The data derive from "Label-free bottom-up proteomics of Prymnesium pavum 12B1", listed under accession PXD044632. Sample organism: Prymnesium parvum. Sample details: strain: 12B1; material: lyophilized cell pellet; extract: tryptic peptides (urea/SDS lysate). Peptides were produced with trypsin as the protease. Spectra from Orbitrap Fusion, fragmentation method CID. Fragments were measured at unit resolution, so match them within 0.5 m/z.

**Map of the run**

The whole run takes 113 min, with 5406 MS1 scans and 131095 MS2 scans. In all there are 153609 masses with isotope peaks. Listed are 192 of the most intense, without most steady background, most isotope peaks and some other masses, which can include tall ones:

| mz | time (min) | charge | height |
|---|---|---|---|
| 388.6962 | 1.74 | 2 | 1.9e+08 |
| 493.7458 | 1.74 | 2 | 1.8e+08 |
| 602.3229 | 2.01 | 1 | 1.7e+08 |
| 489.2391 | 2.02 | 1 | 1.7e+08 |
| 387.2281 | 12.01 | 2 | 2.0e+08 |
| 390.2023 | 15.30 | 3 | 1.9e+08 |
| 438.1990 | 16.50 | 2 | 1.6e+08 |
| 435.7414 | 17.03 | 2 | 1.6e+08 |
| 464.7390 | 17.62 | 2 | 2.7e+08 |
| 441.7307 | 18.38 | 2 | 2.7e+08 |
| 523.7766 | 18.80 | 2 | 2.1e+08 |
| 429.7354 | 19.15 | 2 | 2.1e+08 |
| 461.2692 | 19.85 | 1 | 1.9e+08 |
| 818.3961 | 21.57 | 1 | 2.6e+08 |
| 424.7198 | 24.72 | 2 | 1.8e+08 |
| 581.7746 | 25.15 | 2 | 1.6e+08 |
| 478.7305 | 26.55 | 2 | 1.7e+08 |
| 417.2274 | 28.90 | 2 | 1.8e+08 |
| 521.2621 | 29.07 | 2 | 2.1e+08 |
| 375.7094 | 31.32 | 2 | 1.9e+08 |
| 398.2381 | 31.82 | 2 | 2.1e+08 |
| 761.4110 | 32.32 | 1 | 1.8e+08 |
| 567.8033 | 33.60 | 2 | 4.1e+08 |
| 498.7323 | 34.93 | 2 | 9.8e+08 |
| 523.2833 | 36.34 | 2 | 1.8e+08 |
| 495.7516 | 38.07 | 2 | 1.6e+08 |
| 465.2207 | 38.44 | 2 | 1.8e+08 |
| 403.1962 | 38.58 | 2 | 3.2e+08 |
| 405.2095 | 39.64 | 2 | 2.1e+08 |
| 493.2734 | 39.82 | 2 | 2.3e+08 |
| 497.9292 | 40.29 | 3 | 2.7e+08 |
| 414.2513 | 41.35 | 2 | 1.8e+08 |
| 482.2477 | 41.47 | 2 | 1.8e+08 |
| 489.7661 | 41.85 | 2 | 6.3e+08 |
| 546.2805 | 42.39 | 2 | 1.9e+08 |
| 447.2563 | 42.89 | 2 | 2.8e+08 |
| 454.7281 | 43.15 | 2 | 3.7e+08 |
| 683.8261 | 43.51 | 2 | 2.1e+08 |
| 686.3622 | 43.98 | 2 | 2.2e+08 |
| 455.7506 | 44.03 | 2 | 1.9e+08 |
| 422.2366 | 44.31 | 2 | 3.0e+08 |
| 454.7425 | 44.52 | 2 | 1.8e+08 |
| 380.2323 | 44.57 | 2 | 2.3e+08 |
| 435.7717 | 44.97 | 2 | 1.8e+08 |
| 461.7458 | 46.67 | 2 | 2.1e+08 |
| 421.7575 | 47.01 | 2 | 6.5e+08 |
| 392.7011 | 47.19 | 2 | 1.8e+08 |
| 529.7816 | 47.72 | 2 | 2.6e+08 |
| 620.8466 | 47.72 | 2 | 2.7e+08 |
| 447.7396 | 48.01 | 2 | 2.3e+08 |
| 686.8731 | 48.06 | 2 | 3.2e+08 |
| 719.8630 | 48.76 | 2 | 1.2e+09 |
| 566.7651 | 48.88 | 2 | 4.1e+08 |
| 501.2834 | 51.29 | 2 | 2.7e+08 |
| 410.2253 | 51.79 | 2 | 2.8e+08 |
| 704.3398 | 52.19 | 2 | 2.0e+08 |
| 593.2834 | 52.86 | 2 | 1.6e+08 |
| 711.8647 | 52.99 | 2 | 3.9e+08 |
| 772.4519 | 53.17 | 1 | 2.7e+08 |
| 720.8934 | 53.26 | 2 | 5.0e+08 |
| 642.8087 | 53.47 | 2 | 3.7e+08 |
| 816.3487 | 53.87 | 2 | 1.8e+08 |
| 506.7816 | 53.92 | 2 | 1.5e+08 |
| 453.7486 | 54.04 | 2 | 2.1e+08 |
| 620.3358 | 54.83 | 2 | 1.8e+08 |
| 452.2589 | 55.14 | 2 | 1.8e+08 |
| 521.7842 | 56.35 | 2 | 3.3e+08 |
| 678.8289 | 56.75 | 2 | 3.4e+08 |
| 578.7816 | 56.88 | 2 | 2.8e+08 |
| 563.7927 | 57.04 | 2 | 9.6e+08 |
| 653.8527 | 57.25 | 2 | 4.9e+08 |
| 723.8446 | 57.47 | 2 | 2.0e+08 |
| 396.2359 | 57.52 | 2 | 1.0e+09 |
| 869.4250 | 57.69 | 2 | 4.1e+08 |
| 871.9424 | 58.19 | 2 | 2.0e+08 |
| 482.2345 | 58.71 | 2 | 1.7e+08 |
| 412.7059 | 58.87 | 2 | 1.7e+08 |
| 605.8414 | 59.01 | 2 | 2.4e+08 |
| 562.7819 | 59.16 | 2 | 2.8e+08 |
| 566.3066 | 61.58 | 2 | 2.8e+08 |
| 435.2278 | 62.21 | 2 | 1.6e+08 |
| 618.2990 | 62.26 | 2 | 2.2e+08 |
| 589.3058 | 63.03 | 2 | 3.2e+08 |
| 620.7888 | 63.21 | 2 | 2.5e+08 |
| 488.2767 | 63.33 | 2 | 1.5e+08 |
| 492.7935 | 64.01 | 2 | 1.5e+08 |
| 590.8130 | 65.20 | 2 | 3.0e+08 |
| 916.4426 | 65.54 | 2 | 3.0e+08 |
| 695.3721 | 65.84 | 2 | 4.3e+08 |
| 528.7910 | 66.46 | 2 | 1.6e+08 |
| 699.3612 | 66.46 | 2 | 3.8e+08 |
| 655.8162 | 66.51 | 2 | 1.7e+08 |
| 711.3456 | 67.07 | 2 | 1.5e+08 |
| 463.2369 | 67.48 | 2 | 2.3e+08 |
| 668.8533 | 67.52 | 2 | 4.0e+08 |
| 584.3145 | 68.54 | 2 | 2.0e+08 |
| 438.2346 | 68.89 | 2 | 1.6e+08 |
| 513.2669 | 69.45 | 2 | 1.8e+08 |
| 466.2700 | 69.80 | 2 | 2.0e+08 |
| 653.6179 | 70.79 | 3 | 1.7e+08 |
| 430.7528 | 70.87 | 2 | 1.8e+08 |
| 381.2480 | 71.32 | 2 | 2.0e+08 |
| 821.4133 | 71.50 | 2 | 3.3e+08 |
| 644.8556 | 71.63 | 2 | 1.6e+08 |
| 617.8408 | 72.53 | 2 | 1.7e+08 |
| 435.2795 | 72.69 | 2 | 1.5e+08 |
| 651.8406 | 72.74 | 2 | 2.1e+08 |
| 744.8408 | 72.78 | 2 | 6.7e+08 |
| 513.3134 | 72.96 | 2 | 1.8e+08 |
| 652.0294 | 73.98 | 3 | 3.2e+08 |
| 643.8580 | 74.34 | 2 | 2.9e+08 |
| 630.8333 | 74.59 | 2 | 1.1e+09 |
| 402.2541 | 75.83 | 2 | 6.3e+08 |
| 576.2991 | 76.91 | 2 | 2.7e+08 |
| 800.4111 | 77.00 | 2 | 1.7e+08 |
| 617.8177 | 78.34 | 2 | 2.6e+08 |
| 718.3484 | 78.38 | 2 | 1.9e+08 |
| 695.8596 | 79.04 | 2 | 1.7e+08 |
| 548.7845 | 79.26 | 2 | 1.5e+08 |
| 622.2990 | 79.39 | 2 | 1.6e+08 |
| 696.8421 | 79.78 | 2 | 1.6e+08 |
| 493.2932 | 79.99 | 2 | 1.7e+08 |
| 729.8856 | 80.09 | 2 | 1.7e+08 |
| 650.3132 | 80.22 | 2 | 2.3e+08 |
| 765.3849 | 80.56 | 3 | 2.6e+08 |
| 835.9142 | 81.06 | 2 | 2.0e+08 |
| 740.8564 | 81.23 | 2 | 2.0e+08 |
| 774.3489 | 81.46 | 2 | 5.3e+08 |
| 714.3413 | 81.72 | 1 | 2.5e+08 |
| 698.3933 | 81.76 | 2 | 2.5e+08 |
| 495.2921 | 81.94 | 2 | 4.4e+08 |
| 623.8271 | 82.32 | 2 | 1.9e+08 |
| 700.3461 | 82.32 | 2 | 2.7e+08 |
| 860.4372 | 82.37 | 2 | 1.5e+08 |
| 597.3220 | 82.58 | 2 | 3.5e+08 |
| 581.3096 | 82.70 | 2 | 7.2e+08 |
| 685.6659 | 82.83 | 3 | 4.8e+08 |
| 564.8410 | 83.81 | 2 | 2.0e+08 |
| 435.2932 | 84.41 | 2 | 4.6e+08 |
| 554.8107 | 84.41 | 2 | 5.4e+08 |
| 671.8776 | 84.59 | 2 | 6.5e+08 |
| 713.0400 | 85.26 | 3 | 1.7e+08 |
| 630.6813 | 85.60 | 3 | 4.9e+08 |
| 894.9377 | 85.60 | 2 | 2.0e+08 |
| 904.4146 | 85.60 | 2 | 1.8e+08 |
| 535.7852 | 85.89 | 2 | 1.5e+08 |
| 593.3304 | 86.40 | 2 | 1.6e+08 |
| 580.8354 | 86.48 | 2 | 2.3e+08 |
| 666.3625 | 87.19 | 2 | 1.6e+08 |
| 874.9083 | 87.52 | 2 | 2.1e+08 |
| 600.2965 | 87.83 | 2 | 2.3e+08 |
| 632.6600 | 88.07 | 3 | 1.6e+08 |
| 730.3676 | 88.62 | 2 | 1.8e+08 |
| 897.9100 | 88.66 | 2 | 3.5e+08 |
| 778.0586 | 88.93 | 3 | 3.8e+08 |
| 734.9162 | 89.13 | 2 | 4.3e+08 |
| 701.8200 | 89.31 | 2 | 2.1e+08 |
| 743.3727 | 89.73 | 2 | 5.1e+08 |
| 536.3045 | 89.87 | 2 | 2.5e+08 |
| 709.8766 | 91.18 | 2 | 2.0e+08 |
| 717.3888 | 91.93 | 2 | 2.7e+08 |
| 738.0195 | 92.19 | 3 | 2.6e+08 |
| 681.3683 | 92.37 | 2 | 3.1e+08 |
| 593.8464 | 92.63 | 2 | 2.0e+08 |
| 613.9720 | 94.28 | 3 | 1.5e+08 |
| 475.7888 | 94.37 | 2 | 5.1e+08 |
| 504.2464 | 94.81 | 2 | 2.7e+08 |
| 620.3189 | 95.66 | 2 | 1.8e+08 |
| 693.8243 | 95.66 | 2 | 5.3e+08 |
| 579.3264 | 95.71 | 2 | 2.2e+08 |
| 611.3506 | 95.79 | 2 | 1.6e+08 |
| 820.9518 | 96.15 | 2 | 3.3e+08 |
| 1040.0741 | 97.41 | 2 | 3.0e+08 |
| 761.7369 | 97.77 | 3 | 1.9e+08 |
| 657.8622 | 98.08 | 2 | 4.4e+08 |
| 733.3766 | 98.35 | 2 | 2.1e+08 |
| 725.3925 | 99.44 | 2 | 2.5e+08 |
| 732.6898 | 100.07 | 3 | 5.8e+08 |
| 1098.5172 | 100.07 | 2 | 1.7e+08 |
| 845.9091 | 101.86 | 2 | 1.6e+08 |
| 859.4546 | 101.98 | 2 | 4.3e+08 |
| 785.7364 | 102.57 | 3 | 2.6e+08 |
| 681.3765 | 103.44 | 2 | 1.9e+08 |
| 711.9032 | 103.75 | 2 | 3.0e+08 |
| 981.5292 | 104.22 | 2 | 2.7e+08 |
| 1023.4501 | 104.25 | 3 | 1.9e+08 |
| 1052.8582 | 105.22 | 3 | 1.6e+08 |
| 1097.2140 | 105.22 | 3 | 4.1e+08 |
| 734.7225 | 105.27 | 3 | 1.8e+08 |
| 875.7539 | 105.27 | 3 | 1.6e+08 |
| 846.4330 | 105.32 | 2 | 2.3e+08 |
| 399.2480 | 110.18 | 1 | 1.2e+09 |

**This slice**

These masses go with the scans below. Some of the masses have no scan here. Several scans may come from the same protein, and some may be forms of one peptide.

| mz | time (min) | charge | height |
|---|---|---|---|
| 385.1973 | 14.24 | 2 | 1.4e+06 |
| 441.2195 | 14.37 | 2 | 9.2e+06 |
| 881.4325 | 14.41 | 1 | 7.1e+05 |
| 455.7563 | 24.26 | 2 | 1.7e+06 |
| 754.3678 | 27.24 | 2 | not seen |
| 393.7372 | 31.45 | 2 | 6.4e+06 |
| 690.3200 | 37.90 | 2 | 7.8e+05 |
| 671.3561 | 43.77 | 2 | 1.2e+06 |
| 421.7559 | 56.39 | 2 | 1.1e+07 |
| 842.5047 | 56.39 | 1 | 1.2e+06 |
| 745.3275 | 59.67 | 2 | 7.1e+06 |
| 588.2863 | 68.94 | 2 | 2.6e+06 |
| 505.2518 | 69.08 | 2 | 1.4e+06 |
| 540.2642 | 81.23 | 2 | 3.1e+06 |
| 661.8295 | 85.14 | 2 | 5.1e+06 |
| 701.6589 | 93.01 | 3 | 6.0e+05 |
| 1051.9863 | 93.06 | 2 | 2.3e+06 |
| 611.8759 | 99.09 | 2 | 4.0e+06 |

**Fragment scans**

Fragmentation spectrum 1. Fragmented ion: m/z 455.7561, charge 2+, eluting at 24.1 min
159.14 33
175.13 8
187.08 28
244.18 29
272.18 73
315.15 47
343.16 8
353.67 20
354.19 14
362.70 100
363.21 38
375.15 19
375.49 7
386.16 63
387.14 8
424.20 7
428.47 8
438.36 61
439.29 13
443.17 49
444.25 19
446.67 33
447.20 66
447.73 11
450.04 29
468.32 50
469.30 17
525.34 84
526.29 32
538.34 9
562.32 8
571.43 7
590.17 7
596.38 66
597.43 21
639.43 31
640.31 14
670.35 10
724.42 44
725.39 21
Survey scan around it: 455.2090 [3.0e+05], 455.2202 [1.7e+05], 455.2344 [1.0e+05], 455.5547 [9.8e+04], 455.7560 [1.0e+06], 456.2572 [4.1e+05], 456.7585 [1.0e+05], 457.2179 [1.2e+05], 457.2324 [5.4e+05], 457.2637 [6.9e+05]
Annotation: y1 at 175.13, y2 at 272.18, y4 at 468.32, y5 at 525.34, y6 at 596.38, y7 at 724.42, y7^2 at 362.70, b2 at 187.08, b3 at 315.15, b4 at 386.16, b5 at 443.17, b7 at 639.43, y3-17 at 354.19, a2 at 159.14, precursor-18^2 at 446.67, b4 iso1 at 387.14, b5 iso1 at 444.25, y4 iso1 at 469.30, y5 iso1 at 526.29, y6 iso1 at 597.43, b7 iso1 at 640.31, y7 iso1 at 725.39
Interpretation: SVQAGPVPR
How sure: firm, 99%
Protein: Nuclear protein localization protein 4 homolog (AB1Y20_017399, A0AB34JLH6)

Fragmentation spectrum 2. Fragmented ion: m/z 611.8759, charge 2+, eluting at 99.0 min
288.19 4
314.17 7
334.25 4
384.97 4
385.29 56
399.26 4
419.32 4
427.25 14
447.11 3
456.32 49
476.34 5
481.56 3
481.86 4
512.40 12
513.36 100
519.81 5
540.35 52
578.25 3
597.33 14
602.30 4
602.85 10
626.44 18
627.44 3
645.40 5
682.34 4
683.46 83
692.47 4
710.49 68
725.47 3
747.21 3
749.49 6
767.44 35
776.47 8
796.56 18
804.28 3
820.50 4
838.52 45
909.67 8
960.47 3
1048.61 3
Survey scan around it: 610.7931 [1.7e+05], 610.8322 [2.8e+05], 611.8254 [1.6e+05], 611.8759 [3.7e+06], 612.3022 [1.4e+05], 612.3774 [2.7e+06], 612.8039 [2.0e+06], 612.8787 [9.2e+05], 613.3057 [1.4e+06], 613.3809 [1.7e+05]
Annotation: y2 at 288.19, y3 at 385.29, y4 at 456.32, y5 at 513.36, y6 at 626.44, y7 at 683.46, y8 at 796.56, y9 at 909.67, y10^2 at 519.81, b3 at 314.17, b4 at 427.25, b5 at 540.35, b6 at 597.33, b7 at 710.49, b8 at 767.44, b9 at 838.52, b11 at 1048.61, b7-18 at 692.47, b8-18 at 749.49, b9-18 at 820.50, a4 at 399.26, a5 at 512.40, precursor-18^2 at 602.85, y6 iso1 at 627.44
Interpretation: LAELLGLGAPLR
How sure: firm, 99%
Protein: Protein transport protein SEC23 (AB1Y20_022767, A0AB34JJR6)

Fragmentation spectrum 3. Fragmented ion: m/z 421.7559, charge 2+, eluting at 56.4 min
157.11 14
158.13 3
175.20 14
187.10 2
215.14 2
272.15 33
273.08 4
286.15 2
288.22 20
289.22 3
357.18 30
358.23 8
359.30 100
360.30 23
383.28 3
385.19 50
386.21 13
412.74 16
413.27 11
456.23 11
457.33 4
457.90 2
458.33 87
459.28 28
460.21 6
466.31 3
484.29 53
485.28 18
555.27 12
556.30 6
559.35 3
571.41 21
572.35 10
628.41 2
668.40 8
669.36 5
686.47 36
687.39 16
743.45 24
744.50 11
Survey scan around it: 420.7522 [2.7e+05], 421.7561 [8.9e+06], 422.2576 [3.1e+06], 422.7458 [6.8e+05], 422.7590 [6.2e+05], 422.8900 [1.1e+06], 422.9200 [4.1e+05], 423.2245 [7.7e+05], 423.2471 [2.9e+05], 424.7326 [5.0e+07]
Annotation: y1 at 175.20, y2 at 288.22, y3 at 359.30, y4 at 458.33, y5 at 571.41, y5^2 at 286.15, y6 at 686.47, y7 at 743.45, b2 at 157.11, b3 at 272.15, b4 at 385.19, b5 at 484.29, b6 at 555.27, b7 at 668.40, b5-18 at 466.31, precursor-18^2 at 412.74, y3 iso1 at 360.30, b4 iso1 at 386.21, y4 iso1 at 459.28, b5 iso1 at 485.28, b6 iso1 at 556.30, y5 iso1 at 572.35, y6 iso1 at 687.39, y7 iso1 at 744.50
Interpretation: VGDLVAIR
How sure: firm, 99%
Protein: peptidylprolyl isomerase (AB1Y20_003195, A0AB34JCY8)

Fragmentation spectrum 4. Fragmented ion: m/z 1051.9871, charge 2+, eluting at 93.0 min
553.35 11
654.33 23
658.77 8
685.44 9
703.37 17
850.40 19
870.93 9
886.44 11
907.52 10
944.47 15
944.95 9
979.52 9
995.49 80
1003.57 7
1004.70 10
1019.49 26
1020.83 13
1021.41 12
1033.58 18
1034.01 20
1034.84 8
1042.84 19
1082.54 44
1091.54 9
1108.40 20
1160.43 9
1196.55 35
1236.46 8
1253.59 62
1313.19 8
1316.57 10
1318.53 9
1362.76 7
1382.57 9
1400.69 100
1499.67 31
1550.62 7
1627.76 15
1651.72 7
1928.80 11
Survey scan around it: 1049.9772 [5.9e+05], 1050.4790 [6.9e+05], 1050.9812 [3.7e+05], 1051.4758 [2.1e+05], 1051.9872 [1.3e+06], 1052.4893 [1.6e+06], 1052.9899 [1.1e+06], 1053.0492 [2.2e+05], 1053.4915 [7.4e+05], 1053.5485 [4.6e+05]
Annotation: y4 at 553.35, y5 at 654.33, y8 at 995.49, y9 at 1082.54, y10 at 1196.55, y11 at 1253.59, y12 at 1400.69, y13 at 1499.67, y14 at 1627.76, y15^2 at 870.93, y16^2 at 944.47, b6 at 703.37, b7 at 850.40, b8 at 907.52, b9 at 1021.41, b14 at 1550.62, b15 at 1651.72, b17 at 1928.80, y11-17 at 1236.46, y12-18 at 1382.57, b6-18 at 685.44, b9-18 at 1003.57, b10-17 at 1091.54, precursor-18^2 at 1042.84
Interpretation: SQFLQVFGNSPDETTYNR
How sure: firm, 99%
Protein: Protein transport protein SEC23 (AB1Y20_022767, A0AB34JJR6)

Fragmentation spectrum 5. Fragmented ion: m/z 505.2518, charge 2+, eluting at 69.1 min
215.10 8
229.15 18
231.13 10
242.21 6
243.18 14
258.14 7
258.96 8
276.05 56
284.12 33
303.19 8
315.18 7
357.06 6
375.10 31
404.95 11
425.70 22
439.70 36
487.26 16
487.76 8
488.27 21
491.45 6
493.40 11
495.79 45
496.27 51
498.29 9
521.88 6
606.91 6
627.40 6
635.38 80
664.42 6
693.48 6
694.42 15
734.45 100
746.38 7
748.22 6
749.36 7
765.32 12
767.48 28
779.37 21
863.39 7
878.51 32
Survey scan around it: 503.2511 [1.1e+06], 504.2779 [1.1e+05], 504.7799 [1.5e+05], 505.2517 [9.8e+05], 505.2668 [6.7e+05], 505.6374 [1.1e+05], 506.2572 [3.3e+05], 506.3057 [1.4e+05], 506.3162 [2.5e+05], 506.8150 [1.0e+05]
Annotation: y4 at 488.27, y5 at 635.38, y6 at 734.45, b3 at 375.10, b7 at 863.39, b3-18 at 357.06, b2 or y2 at 276.05, precursor-18^2 at 496.27
Interpretation: DC(cam)VFLVEK
How sure: firm, 99%
Protein: Nuclear protein localization protein 4 homolog (AB1Y20_017399, A0AB34JLH6)

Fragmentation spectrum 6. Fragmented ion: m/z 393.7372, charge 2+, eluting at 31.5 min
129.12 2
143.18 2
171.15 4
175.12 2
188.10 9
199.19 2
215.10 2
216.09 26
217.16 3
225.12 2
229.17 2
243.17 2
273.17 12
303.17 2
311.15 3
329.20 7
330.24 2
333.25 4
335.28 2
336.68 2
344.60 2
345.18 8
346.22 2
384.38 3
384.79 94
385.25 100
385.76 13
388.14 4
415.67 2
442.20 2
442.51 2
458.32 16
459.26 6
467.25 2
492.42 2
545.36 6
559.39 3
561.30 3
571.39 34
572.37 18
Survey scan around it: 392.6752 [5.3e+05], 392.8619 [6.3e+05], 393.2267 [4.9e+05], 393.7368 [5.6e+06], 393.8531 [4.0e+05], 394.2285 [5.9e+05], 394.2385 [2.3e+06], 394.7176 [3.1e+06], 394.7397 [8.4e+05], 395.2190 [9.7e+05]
Annotation: y6 at 571.39, b2 at 216.09, b3 at 273.17, b2-17 at 199.19, a2 at 188.10, precursor-18^2 at 384.79
Interpretation: KSGIATLP
How sure: tentative, 40%
Protein: Protein kinase domain-containing protein (AB1Y20_008565, A0AB34ITL5), if the peptide is right

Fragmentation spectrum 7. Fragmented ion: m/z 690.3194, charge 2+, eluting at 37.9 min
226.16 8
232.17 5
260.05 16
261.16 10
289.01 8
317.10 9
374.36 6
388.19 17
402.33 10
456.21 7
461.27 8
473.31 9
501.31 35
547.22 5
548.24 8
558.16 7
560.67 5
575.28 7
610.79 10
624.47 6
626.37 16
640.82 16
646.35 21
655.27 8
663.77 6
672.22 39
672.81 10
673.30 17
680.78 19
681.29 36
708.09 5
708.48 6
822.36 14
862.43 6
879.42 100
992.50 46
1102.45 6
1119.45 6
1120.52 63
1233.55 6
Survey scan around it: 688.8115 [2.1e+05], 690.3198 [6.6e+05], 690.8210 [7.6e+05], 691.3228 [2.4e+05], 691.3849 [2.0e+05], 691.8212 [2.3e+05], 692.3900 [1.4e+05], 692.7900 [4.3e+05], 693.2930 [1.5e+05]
Annotation: y2 at 261.16, y3 at 374.36, y4 at 461.27, y5 at 548.24, y6 at 708.48, y7 at 822.36, y8 at 879.42, y9 at 992.50, y11 at 1120.52, y12^2 at 640.82, b2 at 260.05, b3 at 317.10, b4 at 388.19, b5 at 501.31, b6 at 558.16, b7 at 672.22, b11 at 1119.45, b12 at 1233.55, y8-17 at 862.43, b7-17 at 655.27, a2 at 232.17, a3 at 289.01, a5 at 473.31, precursor-18^2 at 681.29
Interpretation: VC(cam)GAIGNC(cam)SSLNK
How sure: firm, 99%
Protein: Protein transport protein SEC23 (AB1Y20_022767, A0AB34JJR6)

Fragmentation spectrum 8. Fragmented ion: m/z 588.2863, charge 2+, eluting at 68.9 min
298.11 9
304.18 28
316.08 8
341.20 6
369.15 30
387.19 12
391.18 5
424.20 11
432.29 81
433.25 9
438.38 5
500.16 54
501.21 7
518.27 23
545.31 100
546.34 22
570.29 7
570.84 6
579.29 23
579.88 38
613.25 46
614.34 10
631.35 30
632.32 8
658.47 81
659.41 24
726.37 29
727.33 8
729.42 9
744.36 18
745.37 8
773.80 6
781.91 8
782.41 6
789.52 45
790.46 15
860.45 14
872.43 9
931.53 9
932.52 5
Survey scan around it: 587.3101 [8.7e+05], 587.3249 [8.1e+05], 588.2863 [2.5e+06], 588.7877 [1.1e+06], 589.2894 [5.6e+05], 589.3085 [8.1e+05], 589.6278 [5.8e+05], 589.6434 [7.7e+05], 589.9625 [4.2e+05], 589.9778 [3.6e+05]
Annotation: y2 at 304.18, y3 at 432.29, y4 at 545.31, y5 at 658.47, y6 at 789.52, y7 at 860.45, y8 at 931.53, b3 at 316.08, b4 at 387.19, b5 at 518.27, b6 at 631.35, b7 at 744.36, b8 at 872.43, b3-18 at 298.11, b4-18 at 369.15, b5-18 at 500.16, b6-18 at 613.25, b7-18 at 726.37, precursor-18^2 at 579.29, y3 iso1 at 433.25, y4 iso1 at 546.34, b6-18 iso1 at 614.34, b6 iso1 at 632.32, y5 iso1 at 659.41, b7-18 iso1 at 727.33, b7 iso1 at 745.37, y6 iso1 at 790.46, y8 iso1 at 932.52
Interpretation: EDAAMLLQER
How sure: firm, 99%
Protein: Protein transport protein SEC23 (AB1Y20_022767, A0AB34JJR6)

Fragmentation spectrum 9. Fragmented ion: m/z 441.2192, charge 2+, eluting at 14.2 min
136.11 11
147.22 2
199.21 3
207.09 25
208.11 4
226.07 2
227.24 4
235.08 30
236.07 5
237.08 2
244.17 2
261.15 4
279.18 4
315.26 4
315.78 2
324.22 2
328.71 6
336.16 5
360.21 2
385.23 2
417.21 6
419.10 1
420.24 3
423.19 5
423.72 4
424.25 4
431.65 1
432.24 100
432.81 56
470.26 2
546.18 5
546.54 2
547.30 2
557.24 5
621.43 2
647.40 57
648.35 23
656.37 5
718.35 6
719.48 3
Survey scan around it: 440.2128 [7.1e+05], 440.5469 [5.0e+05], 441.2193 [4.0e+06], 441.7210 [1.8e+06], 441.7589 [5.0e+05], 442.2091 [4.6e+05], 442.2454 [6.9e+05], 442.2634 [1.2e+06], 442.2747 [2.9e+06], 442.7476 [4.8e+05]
Annotation: y1 at 147.22, y2 at 261.15, y3 at 360.21, y4 at 417.21, y5 at 546.18, y6 at 647.40, b2 at 235.08, b3 at 336.16, a2 at 207.09, precursor-18^2 at 432.24, y6 iso1 at 648.35
Interpretation: YATEGVNK
How sure: firm, 99%
Protein: Uncharacterized protein (AB1Y20_015210, A0AB34JX60)

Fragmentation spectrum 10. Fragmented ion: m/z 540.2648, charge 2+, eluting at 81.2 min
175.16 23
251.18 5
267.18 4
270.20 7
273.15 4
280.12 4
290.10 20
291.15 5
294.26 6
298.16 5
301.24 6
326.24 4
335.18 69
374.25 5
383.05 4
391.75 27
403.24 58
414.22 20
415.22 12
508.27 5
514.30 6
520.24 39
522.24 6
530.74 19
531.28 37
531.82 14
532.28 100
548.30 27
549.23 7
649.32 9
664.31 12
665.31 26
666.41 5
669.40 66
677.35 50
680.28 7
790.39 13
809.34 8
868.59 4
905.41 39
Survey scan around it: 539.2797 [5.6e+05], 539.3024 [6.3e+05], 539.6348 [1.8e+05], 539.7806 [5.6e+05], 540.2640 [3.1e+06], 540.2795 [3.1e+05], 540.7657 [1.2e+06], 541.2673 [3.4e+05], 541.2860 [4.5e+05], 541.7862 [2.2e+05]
Annotation: y1 at 175.16, y2 at 290.10, y3 at 403.24, y4 at 532.28, y5 at 669.40, y5^2 at 335.18, y6^2 at 391.75, b2 at 298.16, b4 at 548.30, b5 at 677.35, b6 at 790.39, b7 at 905.41, y2-17 at 273.15, y4-18 at 514.30, y5-18^2 at 326.24, b2-18 at 280.12, a2 at 270.20, a5 at 649.32, precursor-18^2 at 531.28, b4 iso1 at 549.23
Interpretation: (pyro)-QWLHEIDR
How sure: firm, 99%
Protein: Uncharacterized protein (AB1Y20_015210, A0AB34JX60)

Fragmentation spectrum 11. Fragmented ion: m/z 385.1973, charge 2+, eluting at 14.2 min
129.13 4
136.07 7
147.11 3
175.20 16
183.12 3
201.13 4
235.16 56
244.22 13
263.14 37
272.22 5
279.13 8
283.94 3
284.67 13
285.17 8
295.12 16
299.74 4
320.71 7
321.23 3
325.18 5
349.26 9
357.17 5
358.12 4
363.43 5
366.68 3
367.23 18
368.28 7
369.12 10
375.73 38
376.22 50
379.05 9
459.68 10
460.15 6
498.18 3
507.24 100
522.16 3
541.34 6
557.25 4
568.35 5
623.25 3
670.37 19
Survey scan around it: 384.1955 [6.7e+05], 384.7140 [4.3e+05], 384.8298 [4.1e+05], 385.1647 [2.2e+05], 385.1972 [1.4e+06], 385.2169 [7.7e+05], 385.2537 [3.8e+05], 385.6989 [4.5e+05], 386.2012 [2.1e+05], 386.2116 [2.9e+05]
Annotation: none
Interpretation: none found

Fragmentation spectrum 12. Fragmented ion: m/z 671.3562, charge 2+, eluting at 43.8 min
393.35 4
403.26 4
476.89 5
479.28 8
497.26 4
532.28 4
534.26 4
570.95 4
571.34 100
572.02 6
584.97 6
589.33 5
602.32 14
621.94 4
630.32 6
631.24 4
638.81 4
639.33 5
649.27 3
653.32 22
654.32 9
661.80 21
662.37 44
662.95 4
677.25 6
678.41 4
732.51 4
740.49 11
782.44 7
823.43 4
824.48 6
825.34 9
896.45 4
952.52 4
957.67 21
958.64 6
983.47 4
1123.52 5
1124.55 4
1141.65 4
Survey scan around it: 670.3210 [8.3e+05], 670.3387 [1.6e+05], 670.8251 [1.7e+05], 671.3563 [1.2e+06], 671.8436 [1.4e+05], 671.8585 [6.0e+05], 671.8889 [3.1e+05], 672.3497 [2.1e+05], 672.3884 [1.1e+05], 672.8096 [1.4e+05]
Annotation: y5 at 532.28, y7 at 732.51, y10 at 957.67, y12 at 1141.65, y12^2 at 571.34, y13^2 at 621.94, y12-18 at 1123.52, precursor-18^2 at 662.37, y10 iso1 at 958.64, y12-18 iso1 at 1124.55
Interpretation: VTPSPGASLSAAQR
How sure: good, 90%
Protein: Pre-mRNA polyadenylation factor Fip1 domain-containing protein (AB1Y20_020114, A0AB34JYB8)

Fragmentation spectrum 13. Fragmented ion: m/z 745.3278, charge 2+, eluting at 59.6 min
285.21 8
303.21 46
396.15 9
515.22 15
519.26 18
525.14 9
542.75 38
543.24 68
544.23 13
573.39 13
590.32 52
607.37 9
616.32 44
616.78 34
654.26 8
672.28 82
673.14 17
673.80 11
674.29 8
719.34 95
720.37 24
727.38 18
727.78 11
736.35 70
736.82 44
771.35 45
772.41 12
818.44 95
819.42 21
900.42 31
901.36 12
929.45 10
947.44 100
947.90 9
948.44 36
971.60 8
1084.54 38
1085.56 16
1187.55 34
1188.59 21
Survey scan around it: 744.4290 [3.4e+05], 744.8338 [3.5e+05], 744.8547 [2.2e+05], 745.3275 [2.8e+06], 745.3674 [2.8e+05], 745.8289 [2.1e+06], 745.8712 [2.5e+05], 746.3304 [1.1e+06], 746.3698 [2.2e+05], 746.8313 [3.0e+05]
Annotation: y3 at 303.21, y5 at 519.26, y6 at 590.32, y7 at 719.34, y8 at 818.44, y9 at 947.44, y10 at 1084.54, y10^2 at 542.75, y11^2 at 616.32, y12^2 at 673.80, b4 at 543.24, b5 at 672.28, b6 at 771.35, b7 at 900.42, b10 at 1187.55, y3-18 at 285.21, y9-18 at 929.45, y11-18^2 at 607.37, b4-18 at 525.14, b5-18 at 654.26, a4 at 515.22, precursor-18^2 at 736.35, b4 iso1 at 544.23, b5 iso1 at 673.14, y7 iso1 at 720.37, b6 iso1 at 772.41, y8 iso1 at 819.42, b7 iso1 at 901.36, y10 iso1 at 1085.56, b10 iso1 at 1188.59
Interpretation: (ac)-TDFHEVEATDGAR
How sure: firm, 99%
Protein: Protein transport protein SEC23 (AB1Y20_022767, A0AB34JJR6)

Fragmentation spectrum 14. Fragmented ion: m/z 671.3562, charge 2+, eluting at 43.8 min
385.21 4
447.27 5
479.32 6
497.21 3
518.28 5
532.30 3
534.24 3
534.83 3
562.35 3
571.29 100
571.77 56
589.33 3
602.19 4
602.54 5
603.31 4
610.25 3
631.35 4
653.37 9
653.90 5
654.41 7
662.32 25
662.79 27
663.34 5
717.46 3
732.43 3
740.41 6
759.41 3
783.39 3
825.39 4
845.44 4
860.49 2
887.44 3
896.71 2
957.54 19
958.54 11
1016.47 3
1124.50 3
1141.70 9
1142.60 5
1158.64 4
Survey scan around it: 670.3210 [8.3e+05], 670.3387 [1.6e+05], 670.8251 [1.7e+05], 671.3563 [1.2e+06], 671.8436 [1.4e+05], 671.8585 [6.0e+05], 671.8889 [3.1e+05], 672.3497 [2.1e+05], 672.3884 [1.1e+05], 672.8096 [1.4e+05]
The same precursor as scan 12 and at about the same time. Recurring here: that scan's y5, y7, y10, y12 and y12^2.
Annotation: y5 at 532.30, y7 at 732.43, y9 at 860.49, y10 at 957.54, y10^2 at 479.32, y12 at 1141.70, y12^2 at 571.29, b4 at 385.21, b7 at 610.25, y12-17 at 1124.50, precursor-18^2 at 662.32, y10 iso1 at 958.54, y12 iso1 at 1142.60
Interpretation: VTPSPGASLSAAQR
How sure: good, 90%
Protein: Pre-mRNA polyadenylation factor Fip1 domain-containing protein (AB1Y20_020114, A0AB34JYB8)

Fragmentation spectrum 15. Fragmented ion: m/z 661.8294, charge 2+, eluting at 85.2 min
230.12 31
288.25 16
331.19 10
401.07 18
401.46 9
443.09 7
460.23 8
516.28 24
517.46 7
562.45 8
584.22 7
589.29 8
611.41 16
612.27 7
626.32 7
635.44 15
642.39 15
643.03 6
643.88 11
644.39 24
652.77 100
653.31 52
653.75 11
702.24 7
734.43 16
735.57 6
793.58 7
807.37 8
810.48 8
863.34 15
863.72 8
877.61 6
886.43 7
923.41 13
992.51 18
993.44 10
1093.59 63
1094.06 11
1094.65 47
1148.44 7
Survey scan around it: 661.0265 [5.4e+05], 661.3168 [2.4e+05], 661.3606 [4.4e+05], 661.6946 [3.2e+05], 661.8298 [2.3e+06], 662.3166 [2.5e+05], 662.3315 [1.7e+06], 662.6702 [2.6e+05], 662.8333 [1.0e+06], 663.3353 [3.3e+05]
Annotation: y2 at 288.25, y3 at 401.46, y4 at 516.28, y6 at 734.43, y7 at 863.34, y8 at 992.51, y9 at 1093.59, y10^2 at 611.41, b2 at 230.12, b3 at 331.19, b4 at 460.23, b5 at 589.29, b7 at 807.37, b10 at 1148.44, b4-17 at 443.09, b6-18 at 642.39, precursor-18^2 at 652.77, y4 iso1 at 517.46, y6 iso1 at 735.57, y8 iso1 at 993.44
Interpretation: TQTEEAFDILR
How sure: firm, 99%
Protein: Protein transport protein SEC23 (AB1Y20_022767, A0AB34JJR6)

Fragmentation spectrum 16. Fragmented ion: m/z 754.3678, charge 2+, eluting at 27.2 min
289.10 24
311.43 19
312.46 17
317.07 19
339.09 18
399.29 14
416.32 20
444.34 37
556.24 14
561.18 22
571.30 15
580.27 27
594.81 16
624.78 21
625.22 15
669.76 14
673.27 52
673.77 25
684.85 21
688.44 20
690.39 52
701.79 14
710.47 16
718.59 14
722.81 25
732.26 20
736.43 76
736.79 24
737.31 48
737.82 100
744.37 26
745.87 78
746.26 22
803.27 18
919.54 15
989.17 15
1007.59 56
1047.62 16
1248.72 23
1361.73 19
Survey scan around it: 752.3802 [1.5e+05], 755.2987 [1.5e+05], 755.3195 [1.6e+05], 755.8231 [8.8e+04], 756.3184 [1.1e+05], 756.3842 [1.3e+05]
Compared with scan 7, the neutral mass is about 128.10 Da heavier. The peaks in common include scan 7's b3. Shifted by that mass: that scan's b12 to 1361.73 (b13 here), y8 to 1007.59 (y9 here), y11 to 1248.72 (y12 here).
Annotation: y9 at 1007.59, y10^2 at 561.18, y12 at 1248.72, y12^2 at 624.78, b3 at 317.07, b9 at 919.54, b13 at 1361.73, a3 at 289.10, precursor-17^2 at 746.26
Interpretation: VC(cam)GAIGNC(cam)SSLNKK
How sure: good, 90%
Protein: Protein transport protein SEC23 (AB1Y20_022767, A0AB34JJR6)

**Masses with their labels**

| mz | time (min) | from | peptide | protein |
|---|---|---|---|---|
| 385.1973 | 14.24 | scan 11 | unlabelled | - |
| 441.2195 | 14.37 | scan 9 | YATEGVNK | Uncharacterized protein (A0AB34JX60) |
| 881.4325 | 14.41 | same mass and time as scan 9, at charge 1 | YATEGVNK | Uncharacterized protein (A0AB34JX60) |
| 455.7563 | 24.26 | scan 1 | SVQAGPVPR | Nuclear protein localization protein 4 homolog (A0AB34JLH6) |
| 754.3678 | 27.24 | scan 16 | VC(cam)GAIGNC(cam)SSLNKK | Protein transport protein SEC23 (A0AB34JJR6) |
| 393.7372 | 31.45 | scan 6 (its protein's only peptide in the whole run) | KSGIATLP (only a guess) | Protein kinase domain-containing protein (A0AB34ITL5), if the peptide is right (rests on one peptide) |
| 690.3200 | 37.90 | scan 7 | VC(cam)GAIGNC(cam)SSLNK | Protein transport protein SEC23 (A0AB34JJR6) |
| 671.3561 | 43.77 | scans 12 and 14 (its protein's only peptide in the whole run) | VTPSPGASLSAAQR | Pre-mRNA polyadenylation factor Fip1 domain-containing protein (A0AB34JYB8) (rests on one peptide) |
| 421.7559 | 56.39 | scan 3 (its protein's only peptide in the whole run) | VGDLVAIR | peptidylprolyl isomerase (A0AB34JCY8) (rests on one peptide) |
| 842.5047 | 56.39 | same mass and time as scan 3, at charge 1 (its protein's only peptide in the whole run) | VGDLVAIR | peptidylprolyl isomerase (A0AB34JCY8) (rests on one peptide) |
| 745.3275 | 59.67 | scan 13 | (ac)-TDFHEVEATDGAR | Protein transport protein SEC23 (A0AB34JJR6) |
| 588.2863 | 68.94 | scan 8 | EDAAMLLQER | Protein transport protein SEC23 (A0AB34JJR6) |
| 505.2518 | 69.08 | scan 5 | DC(cam)VFLVEK | Nuclear protein localization protein 4 homolog (A0AB34JLH6) |
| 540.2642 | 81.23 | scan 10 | (pyro)-QWLHEIDR | Uncharacterized protein (A0AB34JX60) |
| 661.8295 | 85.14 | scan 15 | TQTEEAFDILR | Protein transport protein SEC23 (A0AB34JJR6) |
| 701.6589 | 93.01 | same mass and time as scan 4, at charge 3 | SQFLQVFGNSPDETTYNR | Protein transport protein SEC23 (A0AB34JJR6) |
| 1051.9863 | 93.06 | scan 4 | SQFLQVFGNSPDETTYNR | Protein transport protein SEC23 (A0AB34JJR6) |
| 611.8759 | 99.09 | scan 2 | LAELLGLGAPLR | Protein transport protein SEC23 (A0AB34JJR6) |

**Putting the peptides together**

- Scans 1 and 5: 2 peptides of Nuclear protein localization protein 4 homolog (AB1Y20_017399, A0AB34JLH6). These scans cover residues 46-54 and 319-326 of its 436 residues.
- Scans 2, 4, 7, 8, 13, 15 and 16: 7 peptides of Protein transport protein SEC23 (AB1Y20_022767, A0AB34JJR6). These scans cover residues 2-14, 198-209, 416-429, 533-543, 586-603 and 689-698 of its 761 residues.
- Scans 9 and 10: 2 peptides of Uncharacterized protein (AB1Y20_015210, A0AB34JX60). These scans cover residues 101-116 of its 202 residues.